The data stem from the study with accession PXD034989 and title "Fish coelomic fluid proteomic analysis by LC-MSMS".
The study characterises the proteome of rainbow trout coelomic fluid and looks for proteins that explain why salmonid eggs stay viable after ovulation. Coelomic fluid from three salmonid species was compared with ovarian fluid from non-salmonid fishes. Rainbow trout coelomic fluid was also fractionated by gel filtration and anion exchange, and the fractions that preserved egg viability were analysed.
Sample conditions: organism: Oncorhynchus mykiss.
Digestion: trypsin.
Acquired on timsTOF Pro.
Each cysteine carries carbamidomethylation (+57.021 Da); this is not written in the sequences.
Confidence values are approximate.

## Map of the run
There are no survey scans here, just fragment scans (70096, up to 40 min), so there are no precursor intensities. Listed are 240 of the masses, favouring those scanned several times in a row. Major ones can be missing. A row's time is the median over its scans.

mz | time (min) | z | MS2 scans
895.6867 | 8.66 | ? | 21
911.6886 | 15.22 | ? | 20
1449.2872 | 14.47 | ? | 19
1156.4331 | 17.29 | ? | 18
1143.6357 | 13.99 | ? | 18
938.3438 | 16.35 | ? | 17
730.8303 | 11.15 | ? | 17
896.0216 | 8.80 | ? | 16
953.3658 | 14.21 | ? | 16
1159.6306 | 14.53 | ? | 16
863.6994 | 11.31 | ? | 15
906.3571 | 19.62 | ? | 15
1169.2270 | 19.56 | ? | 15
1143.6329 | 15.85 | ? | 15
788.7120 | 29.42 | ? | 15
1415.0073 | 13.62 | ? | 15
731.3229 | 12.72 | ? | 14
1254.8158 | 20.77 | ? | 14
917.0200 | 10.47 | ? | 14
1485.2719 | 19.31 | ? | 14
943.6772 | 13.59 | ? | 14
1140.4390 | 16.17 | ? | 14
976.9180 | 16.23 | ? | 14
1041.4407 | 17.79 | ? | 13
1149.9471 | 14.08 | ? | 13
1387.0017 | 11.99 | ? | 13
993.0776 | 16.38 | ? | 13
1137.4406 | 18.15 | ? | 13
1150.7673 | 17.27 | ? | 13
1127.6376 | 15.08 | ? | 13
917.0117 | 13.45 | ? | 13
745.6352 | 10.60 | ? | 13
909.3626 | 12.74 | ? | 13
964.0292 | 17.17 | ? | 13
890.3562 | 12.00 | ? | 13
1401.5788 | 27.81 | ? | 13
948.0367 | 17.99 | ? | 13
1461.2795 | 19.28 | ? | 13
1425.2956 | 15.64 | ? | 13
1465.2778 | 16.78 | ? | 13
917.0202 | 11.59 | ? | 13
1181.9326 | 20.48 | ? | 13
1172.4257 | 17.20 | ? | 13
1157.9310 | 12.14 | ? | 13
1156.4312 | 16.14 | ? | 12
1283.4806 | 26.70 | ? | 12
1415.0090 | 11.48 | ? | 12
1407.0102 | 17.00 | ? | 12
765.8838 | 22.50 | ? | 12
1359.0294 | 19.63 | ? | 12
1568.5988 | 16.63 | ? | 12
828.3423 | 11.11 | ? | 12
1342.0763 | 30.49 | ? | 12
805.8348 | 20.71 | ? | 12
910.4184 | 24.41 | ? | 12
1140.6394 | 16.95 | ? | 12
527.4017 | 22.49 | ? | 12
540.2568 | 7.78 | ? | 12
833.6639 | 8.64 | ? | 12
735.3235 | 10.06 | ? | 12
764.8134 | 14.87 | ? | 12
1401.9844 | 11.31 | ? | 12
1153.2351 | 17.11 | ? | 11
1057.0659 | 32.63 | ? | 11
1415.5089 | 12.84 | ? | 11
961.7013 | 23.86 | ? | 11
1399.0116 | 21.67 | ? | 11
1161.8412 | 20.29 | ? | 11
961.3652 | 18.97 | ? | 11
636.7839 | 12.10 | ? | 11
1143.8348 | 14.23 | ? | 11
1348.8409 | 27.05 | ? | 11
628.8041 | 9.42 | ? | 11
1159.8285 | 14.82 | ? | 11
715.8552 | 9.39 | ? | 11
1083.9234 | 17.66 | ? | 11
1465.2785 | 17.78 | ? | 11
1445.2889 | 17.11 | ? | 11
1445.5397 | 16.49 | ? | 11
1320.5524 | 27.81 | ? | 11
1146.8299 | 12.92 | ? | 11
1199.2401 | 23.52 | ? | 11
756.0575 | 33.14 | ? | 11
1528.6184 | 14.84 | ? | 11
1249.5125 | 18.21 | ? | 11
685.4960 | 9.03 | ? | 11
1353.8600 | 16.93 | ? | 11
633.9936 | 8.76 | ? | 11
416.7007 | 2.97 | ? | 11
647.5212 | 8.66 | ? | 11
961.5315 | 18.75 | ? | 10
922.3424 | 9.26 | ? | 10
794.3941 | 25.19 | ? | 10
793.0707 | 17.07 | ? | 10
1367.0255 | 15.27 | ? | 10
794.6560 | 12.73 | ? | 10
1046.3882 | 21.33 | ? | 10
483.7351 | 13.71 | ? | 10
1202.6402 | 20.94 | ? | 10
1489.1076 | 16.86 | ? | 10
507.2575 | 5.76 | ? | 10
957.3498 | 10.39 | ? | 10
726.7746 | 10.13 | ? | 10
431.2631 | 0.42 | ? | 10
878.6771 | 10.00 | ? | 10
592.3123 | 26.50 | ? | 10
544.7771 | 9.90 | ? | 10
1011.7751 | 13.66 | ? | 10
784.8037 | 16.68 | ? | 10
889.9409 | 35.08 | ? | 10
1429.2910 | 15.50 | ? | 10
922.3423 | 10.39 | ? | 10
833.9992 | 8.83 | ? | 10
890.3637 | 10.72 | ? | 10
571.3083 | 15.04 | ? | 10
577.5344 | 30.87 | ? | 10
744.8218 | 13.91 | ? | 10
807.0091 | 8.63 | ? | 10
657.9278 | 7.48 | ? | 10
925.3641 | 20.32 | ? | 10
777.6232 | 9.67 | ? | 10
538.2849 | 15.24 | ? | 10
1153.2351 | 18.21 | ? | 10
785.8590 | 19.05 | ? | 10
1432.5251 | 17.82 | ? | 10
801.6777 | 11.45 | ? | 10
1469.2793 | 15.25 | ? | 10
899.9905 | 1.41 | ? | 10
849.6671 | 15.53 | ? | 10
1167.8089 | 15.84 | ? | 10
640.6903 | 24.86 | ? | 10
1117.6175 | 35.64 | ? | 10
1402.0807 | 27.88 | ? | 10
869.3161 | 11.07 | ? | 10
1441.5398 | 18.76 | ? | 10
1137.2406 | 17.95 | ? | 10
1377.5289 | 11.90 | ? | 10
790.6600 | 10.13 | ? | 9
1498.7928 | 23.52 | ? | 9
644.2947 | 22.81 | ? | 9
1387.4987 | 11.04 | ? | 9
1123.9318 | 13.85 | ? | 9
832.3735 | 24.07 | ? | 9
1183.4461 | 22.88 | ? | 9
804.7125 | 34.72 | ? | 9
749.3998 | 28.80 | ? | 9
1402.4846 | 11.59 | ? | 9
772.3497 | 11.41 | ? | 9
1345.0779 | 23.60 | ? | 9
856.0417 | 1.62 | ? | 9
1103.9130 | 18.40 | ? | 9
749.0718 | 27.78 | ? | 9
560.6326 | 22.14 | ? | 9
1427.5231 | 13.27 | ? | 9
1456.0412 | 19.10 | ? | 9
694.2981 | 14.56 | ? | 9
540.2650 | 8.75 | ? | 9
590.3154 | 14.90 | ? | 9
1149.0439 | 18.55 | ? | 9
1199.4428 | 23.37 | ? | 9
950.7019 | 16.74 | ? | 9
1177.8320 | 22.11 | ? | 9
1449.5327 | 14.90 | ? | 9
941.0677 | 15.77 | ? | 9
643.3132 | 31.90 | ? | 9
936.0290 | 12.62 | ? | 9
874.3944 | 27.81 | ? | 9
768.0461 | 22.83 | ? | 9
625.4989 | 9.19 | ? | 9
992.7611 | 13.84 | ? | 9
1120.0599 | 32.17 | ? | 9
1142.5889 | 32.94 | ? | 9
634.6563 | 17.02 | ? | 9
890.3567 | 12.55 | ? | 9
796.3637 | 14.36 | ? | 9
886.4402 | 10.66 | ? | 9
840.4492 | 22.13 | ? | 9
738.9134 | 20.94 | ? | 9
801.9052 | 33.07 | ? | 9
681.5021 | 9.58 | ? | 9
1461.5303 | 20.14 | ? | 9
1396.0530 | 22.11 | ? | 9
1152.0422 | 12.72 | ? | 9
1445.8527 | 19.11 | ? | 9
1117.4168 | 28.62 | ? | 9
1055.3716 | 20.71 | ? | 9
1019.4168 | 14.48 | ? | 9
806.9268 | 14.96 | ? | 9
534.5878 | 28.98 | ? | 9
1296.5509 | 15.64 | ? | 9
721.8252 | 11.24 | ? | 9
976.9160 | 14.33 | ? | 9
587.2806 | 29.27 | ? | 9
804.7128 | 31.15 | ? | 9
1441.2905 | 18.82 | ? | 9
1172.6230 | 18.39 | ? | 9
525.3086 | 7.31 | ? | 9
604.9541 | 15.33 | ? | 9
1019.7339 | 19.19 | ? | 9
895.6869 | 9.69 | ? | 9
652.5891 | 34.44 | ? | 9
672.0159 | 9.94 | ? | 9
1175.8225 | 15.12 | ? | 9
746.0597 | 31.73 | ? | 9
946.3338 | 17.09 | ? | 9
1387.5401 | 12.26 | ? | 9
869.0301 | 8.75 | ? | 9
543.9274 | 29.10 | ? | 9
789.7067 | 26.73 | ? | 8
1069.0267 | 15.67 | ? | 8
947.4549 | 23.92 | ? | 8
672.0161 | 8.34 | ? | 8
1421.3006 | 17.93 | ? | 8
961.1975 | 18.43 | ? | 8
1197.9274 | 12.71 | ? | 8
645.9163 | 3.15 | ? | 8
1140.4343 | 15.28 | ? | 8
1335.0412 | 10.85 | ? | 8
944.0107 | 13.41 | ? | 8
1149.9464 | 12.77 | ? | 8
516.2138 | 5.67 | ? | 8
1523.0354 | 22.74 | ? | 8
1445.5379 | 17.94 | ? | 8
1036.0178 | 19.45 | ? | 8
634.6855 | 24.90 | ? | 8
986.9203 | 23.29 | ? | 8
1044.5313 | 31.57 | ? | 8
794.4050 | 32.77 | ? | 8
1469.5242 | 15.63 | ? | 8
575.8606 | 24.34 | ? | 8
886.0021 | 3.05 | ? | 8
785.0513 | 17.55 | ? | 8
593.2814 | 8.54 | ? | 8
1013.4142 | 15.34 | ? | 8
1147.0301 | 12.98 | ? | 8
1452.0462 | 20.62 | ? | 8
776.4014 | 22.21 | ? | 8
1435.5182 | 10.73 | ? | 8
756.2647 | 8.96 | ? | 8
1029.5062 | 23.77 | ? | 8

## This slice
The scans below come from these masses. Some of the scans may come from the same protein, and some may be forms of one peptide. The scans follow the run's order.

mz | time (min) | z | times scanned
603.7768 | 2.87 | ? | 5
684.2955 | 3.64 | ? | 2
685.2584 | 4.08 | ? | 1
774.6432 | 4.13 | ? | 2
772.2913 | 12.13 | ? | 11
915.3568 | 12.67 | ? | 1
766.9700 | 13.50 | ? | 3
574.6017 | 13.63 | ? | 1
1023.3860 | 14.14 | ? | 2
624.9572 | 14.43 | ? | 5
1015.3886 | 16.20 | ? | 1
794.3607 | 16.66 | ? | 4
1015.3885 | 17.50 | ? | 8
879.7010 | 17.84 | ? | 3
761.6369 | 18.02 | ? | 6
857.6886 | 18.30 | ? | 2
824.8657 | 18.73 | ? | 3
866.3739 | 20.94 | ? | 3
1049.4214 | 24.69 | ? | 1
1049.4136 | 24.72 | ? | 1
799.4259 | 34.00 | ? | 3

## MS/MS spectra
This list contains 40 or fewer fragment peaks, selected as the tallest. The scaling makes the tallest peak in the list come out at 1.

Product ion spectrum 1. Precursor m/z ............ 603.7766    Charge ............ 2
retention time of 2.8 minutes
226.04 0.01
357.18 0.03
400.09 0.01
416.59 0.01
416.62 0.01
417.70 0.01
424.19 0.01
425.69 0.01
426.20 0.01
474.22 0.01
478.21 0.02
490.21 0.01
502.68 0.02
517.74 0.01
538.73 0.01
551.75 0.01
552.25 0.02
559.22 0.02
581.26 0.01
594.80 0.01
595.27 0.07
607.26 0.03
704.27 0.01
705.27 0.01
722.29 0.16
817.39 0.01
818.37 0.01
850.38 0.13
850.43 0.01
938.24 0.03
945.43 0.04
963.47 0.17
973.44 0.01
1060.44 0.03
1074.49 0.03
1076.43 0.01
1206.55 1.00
Best hit: NEIKDESEDK
Estimated probability: 99%
From: Uncharacterized protein (A0A8C7PN68, Oncorhynchus mykiss)
Marked peaks:
478.21  y4
607.26  y5
722.29  y6
850.38  y7
425.69  y7++
963.47  y8
357.18  b3
945.43  b8
1060.44  b9
704.27  y6-H2O
1074.49  y9-H2O
595.27  parent-NH3++
1206.55  parent

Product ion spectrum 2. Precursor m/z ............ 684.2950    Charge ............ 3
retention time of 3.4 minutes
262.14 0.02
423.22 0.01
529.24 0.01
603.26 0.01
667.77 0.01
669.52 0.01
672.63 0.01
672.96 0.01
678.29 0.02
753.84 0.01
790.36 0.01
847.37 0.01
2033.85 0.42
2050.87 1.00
Best hit: QDDADSDTKDDKPDKDDK
Estimated probability: 60%
From: Uncharacterized protein (A0A8C7PN68, Oncorhynchus mykiss), if the peptide is right
Marked peaks:
262.14  y2
423.22  y7++
753.84  y13++
667.77  b12++
603.26  y5-NH3
529.24  y9-H2O++
678.29  parent-H2O+++
2050.87  parent

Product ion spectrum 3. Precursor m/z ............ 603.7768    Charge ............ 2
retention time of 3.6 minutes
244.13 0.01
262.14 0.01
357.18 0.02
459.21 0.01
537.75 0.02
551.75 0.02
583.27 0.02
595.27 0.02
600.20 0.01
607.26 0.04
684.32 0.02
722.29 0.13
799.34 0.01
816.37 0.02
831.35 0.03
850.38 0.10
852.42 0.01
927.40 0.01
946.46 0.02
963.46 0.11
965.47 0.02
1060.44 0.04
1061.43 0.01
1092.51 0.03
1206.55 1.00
The same precursor as scan 1. The peaks in common include scan 1's b3, b9, y5, y6, y7 and y8.
Best hit: NEIKDESEDK
Estimated probability: 99%
From: Uncharacterized protein (A0A8C7PN68, Oncorhynchus mykiss)
Marked peaks:
262.14  y2
607.26  y5
722.29  y6
850.38  y7
963.46  y8
1092.51  y9
357.18  b3
816.37  b7
1060.44  b9
244.13  y2-H2O
537.75  y9-H2O++
583.27  b5-NH3
799.34  b7-NH3
927.40  b8-H2O
595.27  parent-NH3++
1206.55  parent

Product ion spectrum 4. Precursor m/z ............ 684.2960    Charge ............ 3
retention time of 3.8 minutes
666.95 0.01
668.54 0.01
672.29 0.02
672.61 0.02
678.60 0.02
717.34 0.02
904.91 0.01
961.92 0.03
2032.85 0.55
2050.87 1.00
Best hit: QDDADSDTKDDKPDKDDK
Estimated probability: 60%
From: Uncharacterized protein (A0A8C7PN68, Oncorhynchus mykiss), if the peptide is right
Marked peaks:
717.34  y6
961.92  y17++
2050.87  parent

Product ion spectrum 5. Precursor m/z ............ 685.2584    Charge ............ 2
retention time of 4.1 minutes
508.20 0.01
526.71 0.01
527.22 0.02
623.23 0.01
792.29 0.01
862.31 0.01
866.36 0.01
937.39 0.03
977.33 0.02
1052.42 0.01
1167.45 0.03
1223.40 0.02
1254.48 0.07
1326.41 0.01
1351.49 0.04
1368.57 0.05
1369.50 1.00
Best hit: DSDDADKDDMDK
Estimated probability: 99%
From: Uncharacterized protein (A0A8C7PN68, Oncorhynchus mykiss)
Marked peaks:
508.20  y4
623.23  y5
866.36  y7
937.39  y8
1052.42  y9
526.71  y9++
1167.45  y10
1254.48  y11
862.31  b8
977.33  b9
1223.40  b11
1369.50  parent

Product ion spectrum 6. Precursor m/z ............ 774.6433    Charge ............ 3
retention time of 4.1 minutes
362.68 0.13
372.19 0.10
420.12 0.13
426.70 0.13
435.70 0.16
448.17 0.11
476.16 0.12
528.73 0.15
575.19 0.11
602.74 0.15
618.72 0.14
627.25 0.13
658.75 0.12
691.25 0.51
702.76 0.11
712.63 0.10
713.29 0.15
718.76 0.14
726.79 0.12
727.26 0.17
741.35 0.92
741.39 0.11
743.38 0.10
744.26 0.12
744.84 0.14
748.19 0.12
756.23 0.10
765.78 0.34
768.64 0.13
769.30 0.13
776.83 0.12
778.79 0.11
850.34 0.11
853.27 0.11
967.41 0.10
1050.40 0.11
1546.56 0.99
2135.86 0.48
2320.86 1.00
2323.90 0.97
Best hit: DASDSEDDKSESDAEPGTDSHK
Estimated probability: 90%
From: Uncharacterized protein (A0A8C7PN68, Oncorhynchus mykiss)
Marked peaks:
741.35  y7
435.70  y8++
528.73  y10++
967.41  y18++
2135.86  y20
712.63  y20+++
476.16  b5
1050.40  b10
691.25  b13++
426.70  y8-H2O++
448.17  a5
768.64  parent-H2O+++

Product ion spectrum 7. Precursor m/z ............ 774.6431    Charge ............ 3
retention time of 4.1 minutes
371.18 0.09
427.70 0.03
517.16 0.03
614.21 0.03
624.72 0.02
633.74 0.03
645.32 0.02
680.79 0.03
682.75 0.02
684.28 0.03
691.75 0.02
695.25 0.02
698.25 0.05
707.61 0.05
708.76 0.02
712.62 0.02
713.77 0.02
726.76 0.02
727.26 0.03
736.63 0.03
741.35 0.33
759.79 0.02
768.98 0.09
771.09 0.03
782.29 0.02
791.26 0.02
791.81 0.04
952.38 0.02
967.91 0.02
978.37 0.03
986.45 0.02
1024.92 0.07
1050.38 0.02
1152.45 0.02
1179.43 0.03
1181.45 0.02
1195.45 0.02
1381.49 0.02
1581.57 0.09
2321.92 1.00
The same precursor as scan 6 and at about the same time. The peaks in common include that scan's b10, y7 and y20+++.
Best hit: DASDSEDDKSESDAEPGTDSHK
Estimated probability: 90%
From: Uncharacterized protein (A0A8C7PN68, Oncorhynchus mykiss)
Marked peaks:
741.35  y7
371.18  y7++
1024.92  y19++
712.62  y20+++
1050.38  b10
1179.43  b11
1381.49  b13
726.76  b14++
1581.57  b15
624.72  b12-H2O++
782.29  b15-H2O++
768.98  parent-NH3+++
2321.92  parent
727.26  b14++ 13C

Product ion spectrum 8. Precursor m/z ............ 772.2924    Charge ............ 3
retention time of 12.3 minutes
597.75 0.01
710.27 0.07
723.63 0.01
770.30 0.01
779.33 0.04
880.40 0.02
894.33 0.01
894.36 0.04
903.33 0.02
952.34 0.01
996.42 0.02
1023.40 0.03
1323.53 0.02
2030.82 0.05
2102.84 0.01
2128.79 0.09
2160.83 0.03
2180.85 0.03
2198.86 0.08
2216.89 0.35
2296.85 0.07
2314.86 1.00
Best hit: DAPKPQEDDSEEDTDDSM(ox)M(ox)K
Estimated probability: 90%
From: Uncharacterized protein (A0A8C7PN68, Oncorhynchus mykiss)
Marked peaks:
952.34  y16++
2128.79  y18
996.42  b9
779.33  b14++
894.33  b16++
597.75  b11-H2O++
1323.53  b12-H2O
770.30  b14-H2O++

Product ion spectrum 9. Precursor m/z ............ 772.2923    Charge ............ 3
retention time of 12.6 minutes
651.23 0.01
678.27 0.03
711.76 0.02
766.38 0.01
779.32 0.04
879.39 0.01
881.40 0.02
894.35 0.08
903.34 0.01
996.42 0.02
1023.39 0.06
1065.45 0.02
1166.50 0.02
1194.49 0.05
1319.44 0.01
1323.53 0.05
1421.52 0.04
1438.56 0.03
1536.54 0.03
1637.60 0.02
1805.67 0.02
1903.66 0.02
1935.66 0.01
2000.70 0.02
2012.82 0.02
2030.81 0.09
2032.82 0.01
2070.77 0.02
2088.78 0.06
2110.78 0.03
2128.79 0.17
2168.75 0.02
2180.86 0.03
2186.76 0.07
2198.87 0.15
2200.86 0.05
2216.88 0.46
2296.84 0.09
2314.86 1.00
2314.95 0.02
Same precursor as scan 8 and at about the same time. The peaks in common include scan 8's b9, b14++, b16++ and y18.
Best hit: DAPKPQEDDSEEDTDDSM(ox)M(ox)K
Estimated probability: 90%
From: Uncharacterized protein (A0A8C7PN68, Oncorhynchus mykiss)
Marked peaks:
1319.44  y11
1903.66  y16
2128.79  y18
766.38  b7
881.40  b8
996.42  b9
779.32  b14++
894.35  b16++
2168.75  b19
651.23  y11-H2O++
2110.78  y18-H2O
1065.45  b10-H2O
1194.49  b11-H2O
1323.53  b12-H2O
1438.56  b13-H2O

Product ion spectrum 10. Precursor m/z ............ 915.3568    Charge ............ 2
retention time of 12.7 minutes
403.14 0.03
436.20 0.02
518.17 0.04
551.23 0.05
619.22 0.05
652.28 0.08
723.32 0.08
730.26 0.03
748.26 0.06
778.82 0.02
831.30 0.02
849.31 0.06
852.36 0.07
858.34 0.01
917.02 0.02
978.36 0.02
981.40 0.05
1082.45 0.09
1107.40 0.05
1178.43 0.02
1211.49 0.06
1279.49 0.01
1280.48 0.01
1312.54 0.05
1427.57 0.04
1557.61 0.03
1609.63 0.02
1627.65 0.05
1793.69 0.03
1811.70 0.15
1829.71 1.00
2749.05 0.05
Best hit: DSAEDTETEEATDSDSK
Estimated probability: 99%
From: Uncharacterized protein (A0A8C7PN68, Oncorhynchus mykiss)
Marked peaks:
436.20  y4
551.23  y5
652.28  y6
723.32  y7
852.36  y8
981.40  y9
1082.45  y10
1211.49  y11
1312.54  y12
1427.57  y13
1627.65  y15
403.14  b4
518.17  b5
619.22  b6
748.26  b7
849.31  b8
978.36  b9
1107.40  b10
1178.43  b11
1279.49  b12
1609.63  y15-H2O
730.26  b7-H2O
831.30  b8-H2O
1829.71  parent
1280.48  b12 13C

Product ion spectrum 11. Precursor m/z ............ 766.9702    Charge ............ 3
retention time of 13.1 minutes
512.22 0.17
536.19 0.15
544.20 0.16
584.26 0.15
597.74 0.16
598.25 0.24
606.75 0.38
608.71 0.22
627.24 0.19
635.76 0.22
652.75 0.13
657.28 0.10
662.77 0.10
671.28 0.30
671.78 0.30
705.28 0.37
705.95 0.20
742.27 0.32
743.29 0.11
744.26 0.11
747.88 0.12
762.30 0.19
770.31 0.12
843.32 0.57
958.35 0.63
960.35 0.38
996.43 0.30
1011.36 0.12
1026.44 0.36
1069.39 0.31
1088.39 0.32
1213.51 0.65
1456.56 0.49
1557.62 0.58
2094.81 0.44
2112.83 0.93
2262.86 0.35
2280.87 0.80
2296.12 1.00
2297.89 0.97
Best hit: DAPKPQEDDSEEDTDDSM(ox)MK
Estimated probability: 50%
Next best: DAPKPQEDDSEEDTDDSMM(ox)K, probability 50%
The fragments leave the site open.
From: Uncharacterized protein (A0A8C7PN68, Oncorhynchus mykiss)
Marked peaks, assuming the first:
512.22  y4
627.24  y5
742.27  y6
843.32  y7
958.35  y8
544.20  y9++
608.71  y10++
2112.83  y18
996.43  b9
606.75  b11++
671.28  b12++
1456.56  b13
1557.62  b14
1011.36  b18++
1069.39  y9-H2O
2094.81  y18-H2O
597.74  b11-H2O++
598.25  b11-NH3++
662.77  b12-NH3++
770.31  b14-H2O++
671.78  b12++ 13C

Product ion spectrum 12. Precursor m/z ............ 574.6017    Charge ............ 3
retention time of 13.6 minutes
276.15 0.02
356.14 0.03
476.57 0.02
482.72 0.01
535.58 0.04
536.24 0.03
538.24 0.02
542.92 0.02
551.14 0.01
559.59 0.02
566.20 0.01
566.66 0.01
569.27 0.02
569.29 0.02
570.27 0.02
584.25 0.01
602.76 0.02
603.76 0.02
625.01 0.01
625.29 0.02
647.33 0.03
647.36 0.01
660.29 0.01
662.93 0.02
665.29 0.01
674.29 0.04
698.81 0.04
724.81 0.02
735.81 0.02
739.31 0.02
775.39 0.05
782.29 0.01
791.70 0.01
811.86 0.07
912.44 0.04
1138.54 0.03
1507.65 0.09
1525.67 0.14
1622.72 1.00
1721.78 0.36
Best hit: VPEEEPEHQEIEEK
Estimated probability: 99%
From: Uncharacterized protein (A0A8C7PN68, Oncorhynchus mykiss)
Marked peaks:
276.15  y2
647.33  y5
775.39  y6
912.44  y7
1138.54  y9
698.81  y11++
1525.67  y12
1622.72  y13
811.86  y13++
584.25  b5
538.24  b9++
602.76  b10++
625.29  y10-H2O++
1507.65  y12-H2O
1721.78  parent

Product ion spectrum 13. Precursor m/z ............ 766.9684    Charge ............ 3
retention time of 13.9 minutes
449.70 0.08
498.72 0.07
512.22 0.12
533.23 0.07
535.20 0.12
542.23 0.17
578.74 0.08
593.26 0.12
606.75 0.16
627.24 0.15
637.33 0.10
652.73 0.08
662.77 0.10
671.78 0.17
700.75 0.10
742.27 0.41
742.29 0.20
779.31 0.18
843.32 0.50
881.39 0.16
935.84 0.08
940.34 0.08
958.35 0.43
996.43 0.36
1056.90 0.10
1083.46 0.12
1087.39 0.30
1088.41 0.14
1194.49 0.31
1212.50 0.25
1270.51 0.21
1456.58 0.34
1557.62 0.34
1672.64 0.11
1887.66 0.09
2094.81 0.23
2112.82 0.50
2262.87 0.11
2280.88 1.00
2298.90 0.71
Best hit: DAPKPQEDDSEEDTDDSMM(ox)K
Estimated probability: 50%
Next best: DAPKPQEDDSEEDTDDSM(ox)MK, probability 50%
The fragments leave the site open.
From: Uncharacterized protein (A0A8C7PN68, Oncorhynchus mykiss)
Marked peaks, assuming the first:
512.22  y4
627.24  y5
742.27  y6
843.32  y7
958.35  y8
1087.39  y9
1887.66  y16
2112.82  y18
1056.90  y18++
637.33  b6
881.39  b8
996.43  b9
498.72  b9++
1083.46  b10
542.23  b10++
1212.50  b11
606.75  b11++
1456.58  b13
1557.62  b14
779.31  b14++
1672.64  b15
940.34  y8-H2O
535.20  y9-H2O++
700.75  y12-H2O++
935.84  y16-NH3++
2094.81  y18-H2O
533.23  b10-H2O++
1194.49  b11-H2O
662.77  b12-NH3++
2298.90  parent

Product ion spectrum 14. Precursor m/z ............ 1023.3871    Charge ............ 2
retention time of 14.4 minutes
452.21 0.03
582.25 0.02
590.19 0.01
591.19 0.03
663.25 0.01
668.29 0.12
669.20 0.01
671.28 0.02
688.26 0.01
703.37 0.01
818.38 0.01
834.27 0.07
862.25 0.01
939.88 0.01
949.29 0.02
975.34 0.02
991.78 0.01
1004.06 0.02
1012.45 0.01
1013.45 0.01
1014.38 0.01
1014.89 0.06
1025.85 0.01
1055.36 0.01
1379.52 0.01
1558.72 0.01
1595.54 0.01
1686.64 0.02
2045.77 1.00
Best hit: DEDETDEDSQDVSESM(ox)AK
Estimated probability: 90%
From: Uncharacterized protein (A0A8C7PN68, Oncorhynchus mykiss)
Marked peaks:
452.21  y4
668.29  y6
671.28  y12++
834.27  b7
949.29  b8
703.37  y7-CH4SO
818.38  y8-CH4SO
1014.38  parent-H2O++
2045.77  parent

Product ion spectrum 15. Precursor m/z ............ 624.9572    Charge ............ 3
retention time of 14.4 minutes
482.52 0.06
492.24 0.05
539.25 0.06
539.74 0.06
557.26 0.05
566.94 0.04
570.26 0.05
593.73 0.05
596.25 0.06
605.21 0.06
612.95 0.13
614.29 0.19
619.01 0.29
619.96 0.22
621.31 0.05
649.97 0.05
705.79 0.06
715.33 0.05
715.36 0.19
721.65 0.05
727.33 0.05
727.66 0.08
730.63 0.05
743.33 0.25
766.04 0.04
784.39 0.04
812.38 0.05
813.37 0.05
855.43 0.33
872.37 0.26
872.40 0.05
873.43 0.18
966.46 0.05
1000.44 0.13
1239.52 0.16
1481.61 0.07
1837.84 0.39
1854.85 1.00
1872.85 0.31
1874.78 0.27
Best hit: ERGDVGEEQASPEDNIK
Estimated probability: 90%
From: Uncharacterized protein (A0A8C7PN68, Oncorhynchus mykiss)
Marked peaks:
715.36  y6
873.43  y8
872.40  y16++
557.26  b5
614.29  b6
743.33  b7
872.37  b8
1000.44  b9
784.39  y7-H2O
855.43  y8-H2O
492.24  y9-H2O++
539.25  b5-H2O
1481.61  b14-H2O
715.33  a7
1872.85  parent

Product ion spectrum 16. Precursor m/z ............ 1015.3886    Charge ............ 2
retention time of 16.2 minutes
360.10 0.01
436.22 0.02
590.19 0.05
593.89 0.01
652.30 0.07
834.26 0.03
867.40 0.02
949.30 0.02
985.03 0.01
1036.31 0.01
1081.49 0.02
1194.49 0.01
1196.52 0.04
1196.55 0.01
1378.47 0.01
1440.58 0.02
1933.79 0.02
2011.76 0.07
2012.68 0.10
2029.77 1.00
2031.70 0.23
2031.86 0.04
Against scan 14, this peptide measures about 16.00 Da lighter. The peaks in common include scan 14's b7 and b8. Shifted by that mass: that scan's y4 to 436.22, y6 to 652.30.
Best hit: DEDETDEDSQDVSESMAK
Estimated probability: 90%
From: Uncharacterized protein (A0A8C7PN68, Oncorhynchus mykiss)
Marked peaks:
436.22  y4
652.30  y6
1081.49  y10
1196.52  y11
1440.58  y13
360.10  b3
590.19  b5
834.26  b7
949.30  b8
1036.31  b9
1378.47  b12
2029.77  parent

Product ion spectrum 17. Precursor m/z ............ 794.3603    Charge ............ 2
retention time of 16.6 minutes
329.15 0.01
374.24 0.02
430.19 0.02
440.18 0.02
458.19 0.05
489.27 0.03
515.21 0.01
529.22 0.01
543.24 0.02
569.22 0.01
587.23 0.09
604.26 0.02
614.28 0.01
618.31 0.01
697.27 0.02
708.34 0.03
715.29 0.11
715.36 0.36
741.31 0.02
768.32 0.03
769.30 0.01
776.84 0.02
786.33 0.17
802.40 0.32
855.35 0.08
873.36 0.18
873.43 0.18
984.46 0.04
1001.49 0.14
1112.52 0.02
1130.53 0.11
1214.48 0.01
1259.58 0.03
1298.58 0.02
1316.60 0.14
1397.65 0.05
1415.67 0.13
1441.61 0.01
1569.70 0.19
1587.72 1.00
Against scan 15, the neutral mass is about 285.14 Da lighter. Recurring here: scan 15's y6 and y8. Shifted by that mass: scan 15's b6 to 329.15 (b4 here), b7 to 458.19 (b5 here), b8 to 587.23 (b6 here), b9 to 715.29 (b7 here).
Best hit: GDVGEEQASPEDNIK
Estimated probability: 99%
From: Uncharacterized protein (A0A8C7PN68, Oncorhynchus mykiss)
Marked peaks:
374.24  y3
489.27  y4
618.31  y5
715.36  y6
802.40  y7
873.43  y8
1001.49  y9
1130.53  y10
1259.58  y11
1316.60  y12
1415.67  y13
708.34  y13++
329.15  b4
458.19  b5
587.23  b6
715.29  b7
786.33  b8
873.36  b9
1214.48  b12
1441.61  b14
984.46  y9-NH3
1112.52  y10-H2O
1298.58  y12-H2O
1397.65  y13-H2O
440.18  b5-H2O
569.22  b6-H2O
768.32  b8-H2O
769.30  b8-NH3
855.35  b9-H2O
430.19  a5
1587.72  parent

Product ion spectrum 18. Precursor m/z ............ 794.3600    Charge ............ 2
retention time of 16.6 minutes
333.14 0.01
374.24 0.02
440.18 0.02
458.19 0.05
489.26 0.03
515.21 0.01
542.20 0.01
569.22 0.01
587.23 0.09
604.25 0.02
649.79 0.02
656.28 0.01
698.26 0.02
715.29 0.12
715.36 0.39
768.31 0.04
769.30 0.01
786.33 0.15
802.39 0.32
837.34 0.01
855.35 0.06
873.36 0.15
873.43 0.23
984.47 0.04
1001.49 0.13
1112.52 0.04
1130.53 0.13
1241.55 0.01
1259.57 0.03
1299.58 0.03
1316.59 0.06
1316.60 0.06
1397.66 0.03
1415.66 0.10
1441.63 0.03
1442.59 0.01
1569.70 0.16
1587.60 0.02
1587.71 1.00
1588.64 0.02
The same precursor as scan 17 and at about the same time. Shared peaks include scan 17's y6, y7, y8, y9, y10, y11, y12 and y13.
Best hit: GDVGEEQASPEDNIK
Estimated probability: 99%
From: Uncharacterized protein (A0A8C7PN68, Oncorhynchus mykiss)
Marked peaks:
374.24  y3
489.26  y4
715.36  y6
802.39  y7
873.43  y8
1001.49  y9
1130.53  y10
1259.57  y11
1316.60  y12
1415.66  y13
458.19  b5
587.23  b6
715.29  b7
786.33  b8
873.36  b9
984.47  y9-NH3
1112.52  y10-H2O
1241.55  y11-H2O
649.79  y12-H2O++
1397.66  y13-H2O
440.18  b5-H2O
569.22  b6-H2O
698.26  b7-NH3
768.31  b8-H2O
769.30  b8-NH3
855.35  b9-H2O
1587.71  parent

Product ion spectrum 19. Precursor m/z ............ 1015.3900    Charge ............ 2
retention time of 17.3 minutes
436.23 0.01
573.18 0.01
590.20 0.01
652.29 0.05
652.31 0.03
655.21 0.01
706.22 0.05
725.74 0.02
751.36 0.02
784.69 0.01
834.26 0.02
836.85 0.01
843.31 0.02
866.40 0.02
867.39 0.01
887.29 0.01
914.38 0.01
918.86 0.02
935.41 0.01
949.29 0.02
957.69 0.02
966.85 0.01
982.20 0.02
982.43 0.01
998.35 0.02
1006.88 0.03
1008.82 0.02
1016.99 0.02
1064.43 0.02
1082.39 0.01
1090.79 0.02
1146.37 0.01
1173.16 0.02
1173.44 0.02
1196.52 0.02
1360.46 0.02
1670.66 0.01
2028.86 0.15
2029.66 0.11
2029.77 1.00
The same precursor as scan 16. The peaks in common include that scan's b5, b7, b8, y4, y6 and y11.
Best hit: DEDETDEDSQDVSESMAK
Estimated probability: 90%
From: Uncharacterized protein (A0A8C7PN68, Oncorhynchus mykiss)
Marked peaks:
436.23  y4
652.29  y6
751.36  y7
866.40  y8
1196.52  y11
1670.66  y15
590.20  b5
834.26  b7
949.29  b8
1146.37  b10-H2O
1360.46  b12-H2O
1006.88  parent-NH3++
2029.77  parent

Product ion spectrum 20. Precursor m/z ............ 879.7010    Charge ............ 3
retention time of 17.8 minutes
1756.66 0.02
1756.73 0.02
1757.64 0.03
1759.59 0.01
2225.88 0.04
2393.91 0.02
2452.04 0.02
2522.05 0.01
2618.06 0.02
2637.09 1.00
Best hit: DAPKPQEDDSEEDTDDSMMKEPK
Estimated probability: 60%
From: Uncharacterized protein (A0A8C7PN68, Oncorhynchus mykiss), if the peptide is right
Marked peaks:
1756.66  y15
2225.88  y19
2522.05  y22
2393.91  b21
2637.09  parent

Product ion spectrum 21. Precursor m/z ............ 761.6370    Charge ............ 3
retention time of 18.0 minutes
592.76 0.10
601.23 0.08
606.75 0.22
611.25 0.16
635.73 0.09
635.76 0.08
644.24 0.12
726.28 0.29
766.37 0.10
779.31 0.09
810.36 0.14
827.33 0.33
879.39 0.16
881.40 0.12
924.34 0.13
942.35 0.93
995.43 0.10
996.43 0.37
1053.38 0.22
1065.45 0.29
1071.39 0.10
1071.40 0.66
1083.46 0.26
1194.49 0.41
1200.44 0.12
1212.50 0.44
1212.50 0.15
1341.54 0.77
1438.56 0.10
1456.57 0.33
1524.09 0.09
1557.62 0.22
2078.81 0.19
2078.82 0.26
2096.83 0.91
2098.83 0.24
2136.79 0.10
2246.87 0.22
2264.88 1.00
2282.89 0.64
Compared with scan 9, the neutral mass is about 31.97 Da lighter. Shared peaks include that scan's b7, b8, b9 and b14++. Shifted by that mass: scan 9's b19 to 2136.79, y18 to 2096.83.
Best hit: DAPKPQEDDSEEDTDDSMMK
Estimated probability: 99%
From: Uncharacterized protein (A0A8C7PN68, Oncorhynchus mykiss)
Marked peaks:
611.25  y5
726.28  y6
827.33  y7
942.35  y8
1071.40  y9
1200.44  y10
644.24  y11++
2096.83  y18
766.37  b7
881.40  b8
996.43  b9
1083.46  b10
1212.50  b11
606.75  b11++
1341.54  b12
1456.57  b13
1557.62  b14
779.31  b14++
2136.79  b19
924.34  y8-H2O
1053.38  y9-H2O
635.73  y11-NH3++
2078.82  y18-H2O
1065.45  b10-H2O
1194.49  b11-H2O
1438.56  b13-H2O
2282.89  parent

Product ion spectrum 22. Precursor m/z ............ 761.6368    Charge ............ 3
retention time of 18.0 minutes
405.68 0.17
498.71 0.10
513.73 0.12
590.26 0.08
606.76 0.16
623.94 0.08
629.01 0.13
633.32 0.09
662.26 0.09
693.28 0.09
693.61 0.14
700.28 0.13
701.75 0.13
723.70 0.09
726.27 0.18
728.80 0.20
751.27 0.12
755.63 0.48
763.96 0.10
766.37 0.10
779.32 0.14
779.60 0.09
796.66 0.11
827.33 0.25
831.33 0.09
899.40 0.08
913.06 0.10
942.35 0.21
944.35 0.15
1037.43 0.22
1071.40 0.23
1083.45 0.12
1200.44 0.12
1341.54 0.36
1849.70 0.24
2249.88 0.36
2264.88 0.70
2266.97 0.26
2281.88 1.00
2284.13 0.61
The same precursor as scan 21 and at about the same time. Shared peaks include scan 21's b11++, b12, b14++, y6, y7, y8, y9 and y10.
Best hit: DAPKPQEDDSEEDTDDSMMK
Estimated probability: 90%
From: Uncharacterized protein (A0A8C7PN68, Oncorhynchus mykiss)
Marked peaks:
726.27  y6
827.33  y7
942.35  y8
1071.40  y9
1200.44  y10
701.75  y12++
766.37  b7
498.71  b9++
1083.45  b10
606.76  b11++
1341.54  b12
728.80  b13++
779.32  b14++
662.26  b12-H2O++
755.63  parent-H2O+++

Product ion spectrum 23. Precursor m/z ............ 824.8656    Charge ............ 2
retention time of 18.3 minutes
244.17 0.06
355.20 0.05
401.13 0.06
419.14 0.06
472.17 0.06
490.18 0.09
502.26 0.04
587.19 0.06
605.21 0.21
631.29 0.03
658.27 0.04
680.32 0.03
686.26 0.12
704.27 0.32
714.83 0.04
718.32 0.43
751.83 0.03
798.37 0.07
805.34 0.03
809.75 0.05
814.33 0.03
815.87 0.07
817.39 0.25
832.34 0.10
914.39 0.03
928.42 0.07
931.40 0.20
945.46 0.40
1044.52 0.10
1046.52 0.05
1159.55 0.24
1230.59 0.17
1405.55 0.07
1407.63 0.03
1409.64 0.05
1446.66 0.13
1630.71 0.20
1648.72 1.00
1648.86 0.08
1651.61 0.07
Best hit: DSSEADVQVSEEEPK
Estimated probability: 99%
From: Uncharacterized protein (A0A8C7PN68, Oncorhynchus mykiss)
Marked peaks:
244.17  y2
502.26  y4
631.29  y5
718.32  y6
817.39  y7
945.46  y8
1044.52  y9
1159.55  y10
1230.59  y11
680.32  y12++
1446.66  y13
419.14  b4
490.18  b5
605.21  b6
704.27  b7
832.34  b8
931.40  b9
1405.55  b13
355.20  y3-H2O
928.42  y8-NH3
714.83  y13-H2O++
401.13  b4-H2O
472.17  b5-H2O
587.19  b6-H2O
686.26  b7-H2O
814.33  b8-H2O
914.39  b9-NH3
815.87  parent-H2O++
1648.72  parent

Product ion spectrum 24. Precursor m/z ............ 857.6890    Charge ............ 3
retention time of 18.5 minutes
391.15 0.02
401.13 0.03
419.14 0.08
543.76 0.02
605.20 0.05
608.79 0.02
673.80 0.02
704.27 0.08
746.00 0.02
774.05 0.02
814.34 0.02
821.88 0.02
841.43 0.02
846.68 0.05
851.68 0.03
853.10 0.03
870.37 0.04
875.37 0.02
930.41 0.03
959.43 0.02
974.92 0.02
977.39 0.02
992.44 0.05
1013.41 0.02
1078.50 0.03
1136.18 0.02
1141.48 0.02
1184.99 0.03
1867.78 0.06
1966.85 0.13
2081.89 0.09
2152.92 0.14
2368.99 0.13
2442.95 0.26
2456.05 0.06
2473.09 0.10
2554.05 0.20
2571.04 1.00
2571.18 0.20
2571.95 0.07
Against scan 23, the neutral mass is about 922.33 Da heavier. Shared peaks include scan 23's b4, b6 and b7. Moved by the same mass, divided by the ion's charge: scan 23's y8 to 1867.78 (y15 here), y9 to 1966.85 (y16 here), y10 to 2081.89 (y17 here), y11 to 2152.92 (y18 here), y12++ to 1141.48 (y19++ here).
Best hit: DSSEADVQVSEEEPKQQEM(ox)DM(ox)K
Estimated probability: 90%
From: Uncharacterized protein (A0A8C7PN68, Oncorhynchus mykiss)
Marked peaks:
870.37  y14++
1867.78  y15
1966.85  y16
2081.89  y17
2152.92  y18
1141.48  y19++
2368.99  y20
1184.99  y20++
2456.05  y21
419.14  b4
605.20  b6
704.27  b7
391.15  y3-H2O
974.92  y16-H2O++
401.13  b4-H2O
851.68  parent-H2O+++
2571.04  parent

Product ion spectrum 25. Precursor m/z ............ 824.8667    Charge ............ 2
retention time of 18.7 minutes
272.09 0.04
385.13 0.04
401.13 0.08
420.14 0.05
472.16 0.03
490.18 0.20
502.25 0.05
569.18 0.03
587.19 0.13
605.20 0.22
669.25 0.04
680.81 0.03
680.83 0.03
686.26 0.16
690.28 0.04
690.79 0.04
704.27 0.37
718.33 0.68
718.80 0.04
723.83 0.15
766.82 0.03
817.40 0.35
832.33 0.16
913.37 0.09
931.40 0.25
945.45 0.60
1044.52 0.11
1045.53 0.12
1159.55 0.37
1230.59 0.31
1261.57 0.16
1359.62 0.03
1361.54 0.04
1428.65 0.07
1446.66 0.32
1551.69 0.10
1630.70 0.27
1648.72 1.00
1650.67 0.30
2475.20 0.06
Same precursor as scan 23 and at about the same time. Shared peaks include that scan's y4, y6, y7, y8, y9, y10, y11 and y13.
Best hit: DSSEADVQVSEEEPK
Estimated probability: 99%
From: Uncharacterized protein (A0A8C7PN68, Oncorhynchus mykiss)
Marked peaks:
502.25  y4
718.33  y6
817.40  y7
945.45  y8
1044.52  y9
1159.55  y10
1230.59  y11
1359.62  y12
1446.66  y13
723.83  y13++
490.18  b5
605.20  b6
704.27  b7
832.33  b8
931.40  b9
1428.65  y13-H2O
272.09  b3-H2O
401.13  b4-H2O
587.19  b6-H2O
686.26  b7-H2O
1648.72  parent
1045.53  y9 13C

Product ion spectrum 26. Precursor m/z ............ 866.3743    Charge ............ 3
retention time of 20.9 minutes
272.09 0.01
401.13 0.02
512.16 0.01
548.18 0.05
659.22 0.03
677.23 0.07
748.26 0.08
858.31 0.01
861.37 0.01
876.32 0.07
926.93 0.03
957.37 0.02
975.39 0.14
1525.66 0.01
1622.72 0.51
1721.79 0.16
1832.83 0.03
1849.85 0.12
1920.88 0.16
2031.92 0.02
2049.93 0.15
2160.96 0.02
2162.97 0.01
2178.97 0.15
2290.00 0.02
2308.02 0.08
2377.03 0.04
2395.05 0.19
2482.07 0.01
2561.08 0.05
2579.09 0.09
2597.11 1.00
Best hit: DSSEEEAQVPEEEPEHQEIEEK
Estimated probability: 90%
From: Uncharacterized protein (A0A8C7PN68, Oncorhynchus mykiss)
Marked peaks:
1525.66  y12
1622.72  y13
1721.79  y14
1849.85  y15
1920.88  y16
2049.93  y17
2178.97  y18
2308.02  y19
2395.05  y20
2482.07  y21
548.18  b5
677.23  b6
748.26  b7
876.32  b8
975.39  b9
1832.83  y15-NH3
2031.92  y17-H2O
2160.96  y18-H2O
2290.00  y19-H2O
2377.03  y20-H2O
272.09  b3-H2O
401.13  b4-H2O
659.22  b6-H2O
858.31  b8-H2O
957.37  b9-H2O
2597.11  parent

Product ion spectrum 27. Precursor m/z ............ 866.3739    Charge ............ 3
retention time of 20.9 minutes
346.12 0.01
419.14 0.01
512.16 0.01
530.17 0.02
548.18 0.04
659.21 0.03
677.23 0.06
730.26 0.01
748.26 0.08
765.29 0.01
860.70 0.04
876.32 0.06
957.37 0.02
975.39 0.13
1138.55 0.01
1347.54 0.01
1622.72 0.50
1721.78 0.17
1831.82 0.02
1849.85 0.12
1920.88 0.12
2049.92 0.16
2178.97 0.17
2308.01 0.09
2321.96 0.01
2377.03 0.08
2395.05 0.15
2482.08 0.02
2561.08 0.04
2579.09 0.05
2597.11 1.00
The same precursor as scan 26 and at about the same time. Recurring here: that scan's y14, y15, y16, y17, y18, y19, y20 and y21.
Best hit: DSSEEEAQVPEEEPEHQEIEEK
Estimated probability: 99%
From: Uncharacterized protein (A0A8C7PN68, Oncorhynchus mykiss)
Marked peaks:
1622.72  y13
1721.78  y14
1849.85  y15
1920.88  y16
2049.92  y17
2178.97  y18
2308.01  y19
2395.05  y20
2482.08  y21
419.14  b4
548.18  b5
677.23  b6
748.26  b7
876.32  b8
975.39  b9
2321.96  b20
1831.82  y15-H2O
2377.03  y20-H2O
530.17  b5-H2O
659.21  b6-H2O
730.26  b7-H2O
957.37  b9-H2O
860.70  parent-NH3+++
2597.11  parent
346.12  int SEE

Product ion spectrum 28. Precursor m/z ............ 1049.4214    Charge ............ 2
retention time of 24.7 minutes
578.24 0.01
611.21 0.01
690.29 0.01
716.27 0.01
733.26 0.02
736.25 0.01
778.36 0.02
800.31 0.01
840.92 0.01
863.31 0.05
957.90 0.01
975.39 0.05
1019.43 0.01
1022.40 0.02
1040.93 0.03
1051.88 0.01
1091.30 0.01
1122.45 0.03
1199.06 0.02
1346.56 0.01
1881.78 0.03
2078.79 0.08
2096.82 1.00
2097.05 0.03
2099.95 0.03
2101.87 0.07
Best hit: DTAGEEEMLDNDSADAATDK
Estimated probability: 60%
From: Uncharacterized protein (A0A8C7PN68, Oncorhynchus mykiss), if the peptide is right
Marked peaks:
778.36  y8
1122.45  y11
1881.78  y18
863.31  b8

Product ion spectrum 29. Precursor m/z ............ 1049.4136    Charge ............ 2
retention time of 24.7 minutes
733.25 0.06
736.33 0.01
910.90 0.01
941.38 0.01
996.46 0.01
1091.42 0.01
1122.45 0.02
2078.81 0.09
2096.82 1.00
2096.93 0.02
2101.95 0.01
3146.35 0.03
Best hit: DTAGEEEMLDNDSADAATDK
Estimated probability: 60%
From: Uncharacterized protein (A0A8C7PN68, Oncorhynchus mykiss), if the peptide is right
Marked peaks:
1122.45  y11
941.38  y18++
1091.42  b10

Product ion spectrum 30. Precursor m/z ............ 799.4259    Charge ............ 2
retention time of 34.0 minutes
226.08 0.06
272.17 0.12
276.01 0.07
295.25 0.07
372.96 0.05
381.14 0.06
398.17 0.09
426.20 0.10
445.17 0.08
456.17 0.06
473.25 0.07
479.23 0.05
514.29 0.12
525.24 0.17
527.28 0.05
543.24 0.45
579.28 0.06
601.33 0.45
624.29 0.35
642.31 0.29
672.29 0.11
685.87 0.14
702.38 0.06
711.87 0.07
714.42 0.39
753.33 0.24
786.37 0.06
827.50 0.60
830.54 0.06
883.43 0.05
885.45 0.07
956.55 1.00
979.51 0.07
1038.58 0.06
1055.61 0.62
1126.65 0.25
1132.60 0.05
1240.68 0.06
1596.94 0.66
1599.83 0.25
Best hit: EVENAVELISEIPR
Estimated probability: 99%
From: Apolipoprotein M (GSONMT00052017001, A0A060YU50, Oncorhynchus mykiss)
Marked peaks:
272.17  y2
514.29  y4
601.33  y5
714.42  y6
827.50  y7
956.55  y8
1055.61  y9
1126.65  y10
1240.68  y11
543.24  b5
642.31  b6
1038.58  y9-NH3
525.24  b5-H2O
624.29  b6-H2O
979.51  b9-H2O

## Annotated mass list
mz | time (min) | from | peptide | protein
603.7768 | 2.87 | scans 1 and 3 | NEIKDESEDK | Uncharacterized protein (A0A8C7PN68)
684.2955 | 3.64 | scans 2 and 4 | QDDADSDTKDDKPDKDDK (uncertain) | Uncharacterized protein (A0A8C7PN68), if the peptide is right
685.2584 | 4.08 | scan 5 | DSDDADKDDMDK | Uncharacterized protein (A0A8C7PN68)
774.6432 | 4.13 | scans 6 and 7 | DASDSEDDKSESDAEPGTDSHK | Uncharacterized protein (A0A8C7PN68)
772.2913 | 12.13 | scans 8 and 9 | DAPKPQEDDSEEDTDDSM(ox)M(ox)K | Uncharacterized protein (A0A8C7PN68)
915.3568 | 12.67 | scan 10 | DSAEDTETEEATDSDSK | Uncharacterized protein (A0A8C7PN68)
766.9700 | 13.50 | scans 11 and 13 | DAPKPQEDDSEEDTDDSM(ox)MK (site uncertain) | Uncharacterized protein (A0A8C7PN68)
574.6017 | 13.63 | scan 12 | VPEEEPEHQEIEEK | Uncharacterized protein (A0A8C7PN68)
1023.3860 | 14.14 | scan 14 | DEDETDEDSQDVSESM(ox)AK | Uncharacterized protein (A0A8C7PN68)
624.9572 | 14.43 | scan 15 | ERGDVGEEQASPEDNIK | Uncharacterized protein (A0A8C7PN68)
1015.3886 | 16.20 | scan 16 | DEDETDEDSQDVSESMAK | Uncharacterized protein (A0A8C7PN68)
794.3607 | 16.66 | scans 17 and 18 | GDVGEEQASPEDNIK | Uncharacterized protein (A0A8C7PN68)
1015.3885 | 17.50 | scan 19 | DEDETDEDSQDVSESMAK | Uncharacterized protein (A0A8C7PN68)
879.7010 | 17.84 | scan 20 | DAPKPQEDDSEEDTDDSMMKEPK (uncertain) | Uncharacterized protein (A0A8C7PN68), if the peptide is right
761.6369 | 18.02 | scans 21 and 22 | DAPKPQEDDSEEDTDDSMMK | Uncharacterized protein (A0A8C7PN68)
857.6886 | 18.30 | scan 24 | DSSEADVQVSEEEPKQQEM(ox)DM(ox)K | Uncharacterized protein (A0A8C7PN68)
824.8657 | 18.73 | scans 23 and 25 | DSSEADVQVSEEEPK | Uncharacterized protein (A0A8C7PN68)
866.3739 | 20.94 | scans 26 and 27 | DSSEEEAQVPEEEPEHQEIEEK | Uncharacterized protein (A0A8C7PN68)
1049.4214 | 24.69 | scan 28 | DTAGEEEMLDNDSADAATDK (uncertain) | Uncharacterized protein (A0A8C7PN68), if the peptide is right
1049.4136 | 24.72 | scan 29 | DTAGEEEMLDNDSADAATDK (uncertain) | Uncharacterized protein (A0A8C7PN68), if the peptide is right
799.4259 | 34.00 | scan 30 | EVENAVELISEIPR | Apolipoprotein M (A0A060YU50)

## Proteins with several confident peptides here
- Scans 1, 3, 5, 6, 7, 8, 9, 10, 11, 12, 13, 14, 15, 16, 17, 18, 19, 21, 22, 23, 24, 25, 26 and 27: 12 peptides of Uncharacterized protein (A0A8C7PN68, Oncorhynchus mykiss). These scans cover residues 61-77, 113-134, 260-298, 361-370, 387-406 and 410-461 of its 510 residues. Scans 2, 4, 20, 28 and 29 may belong here too.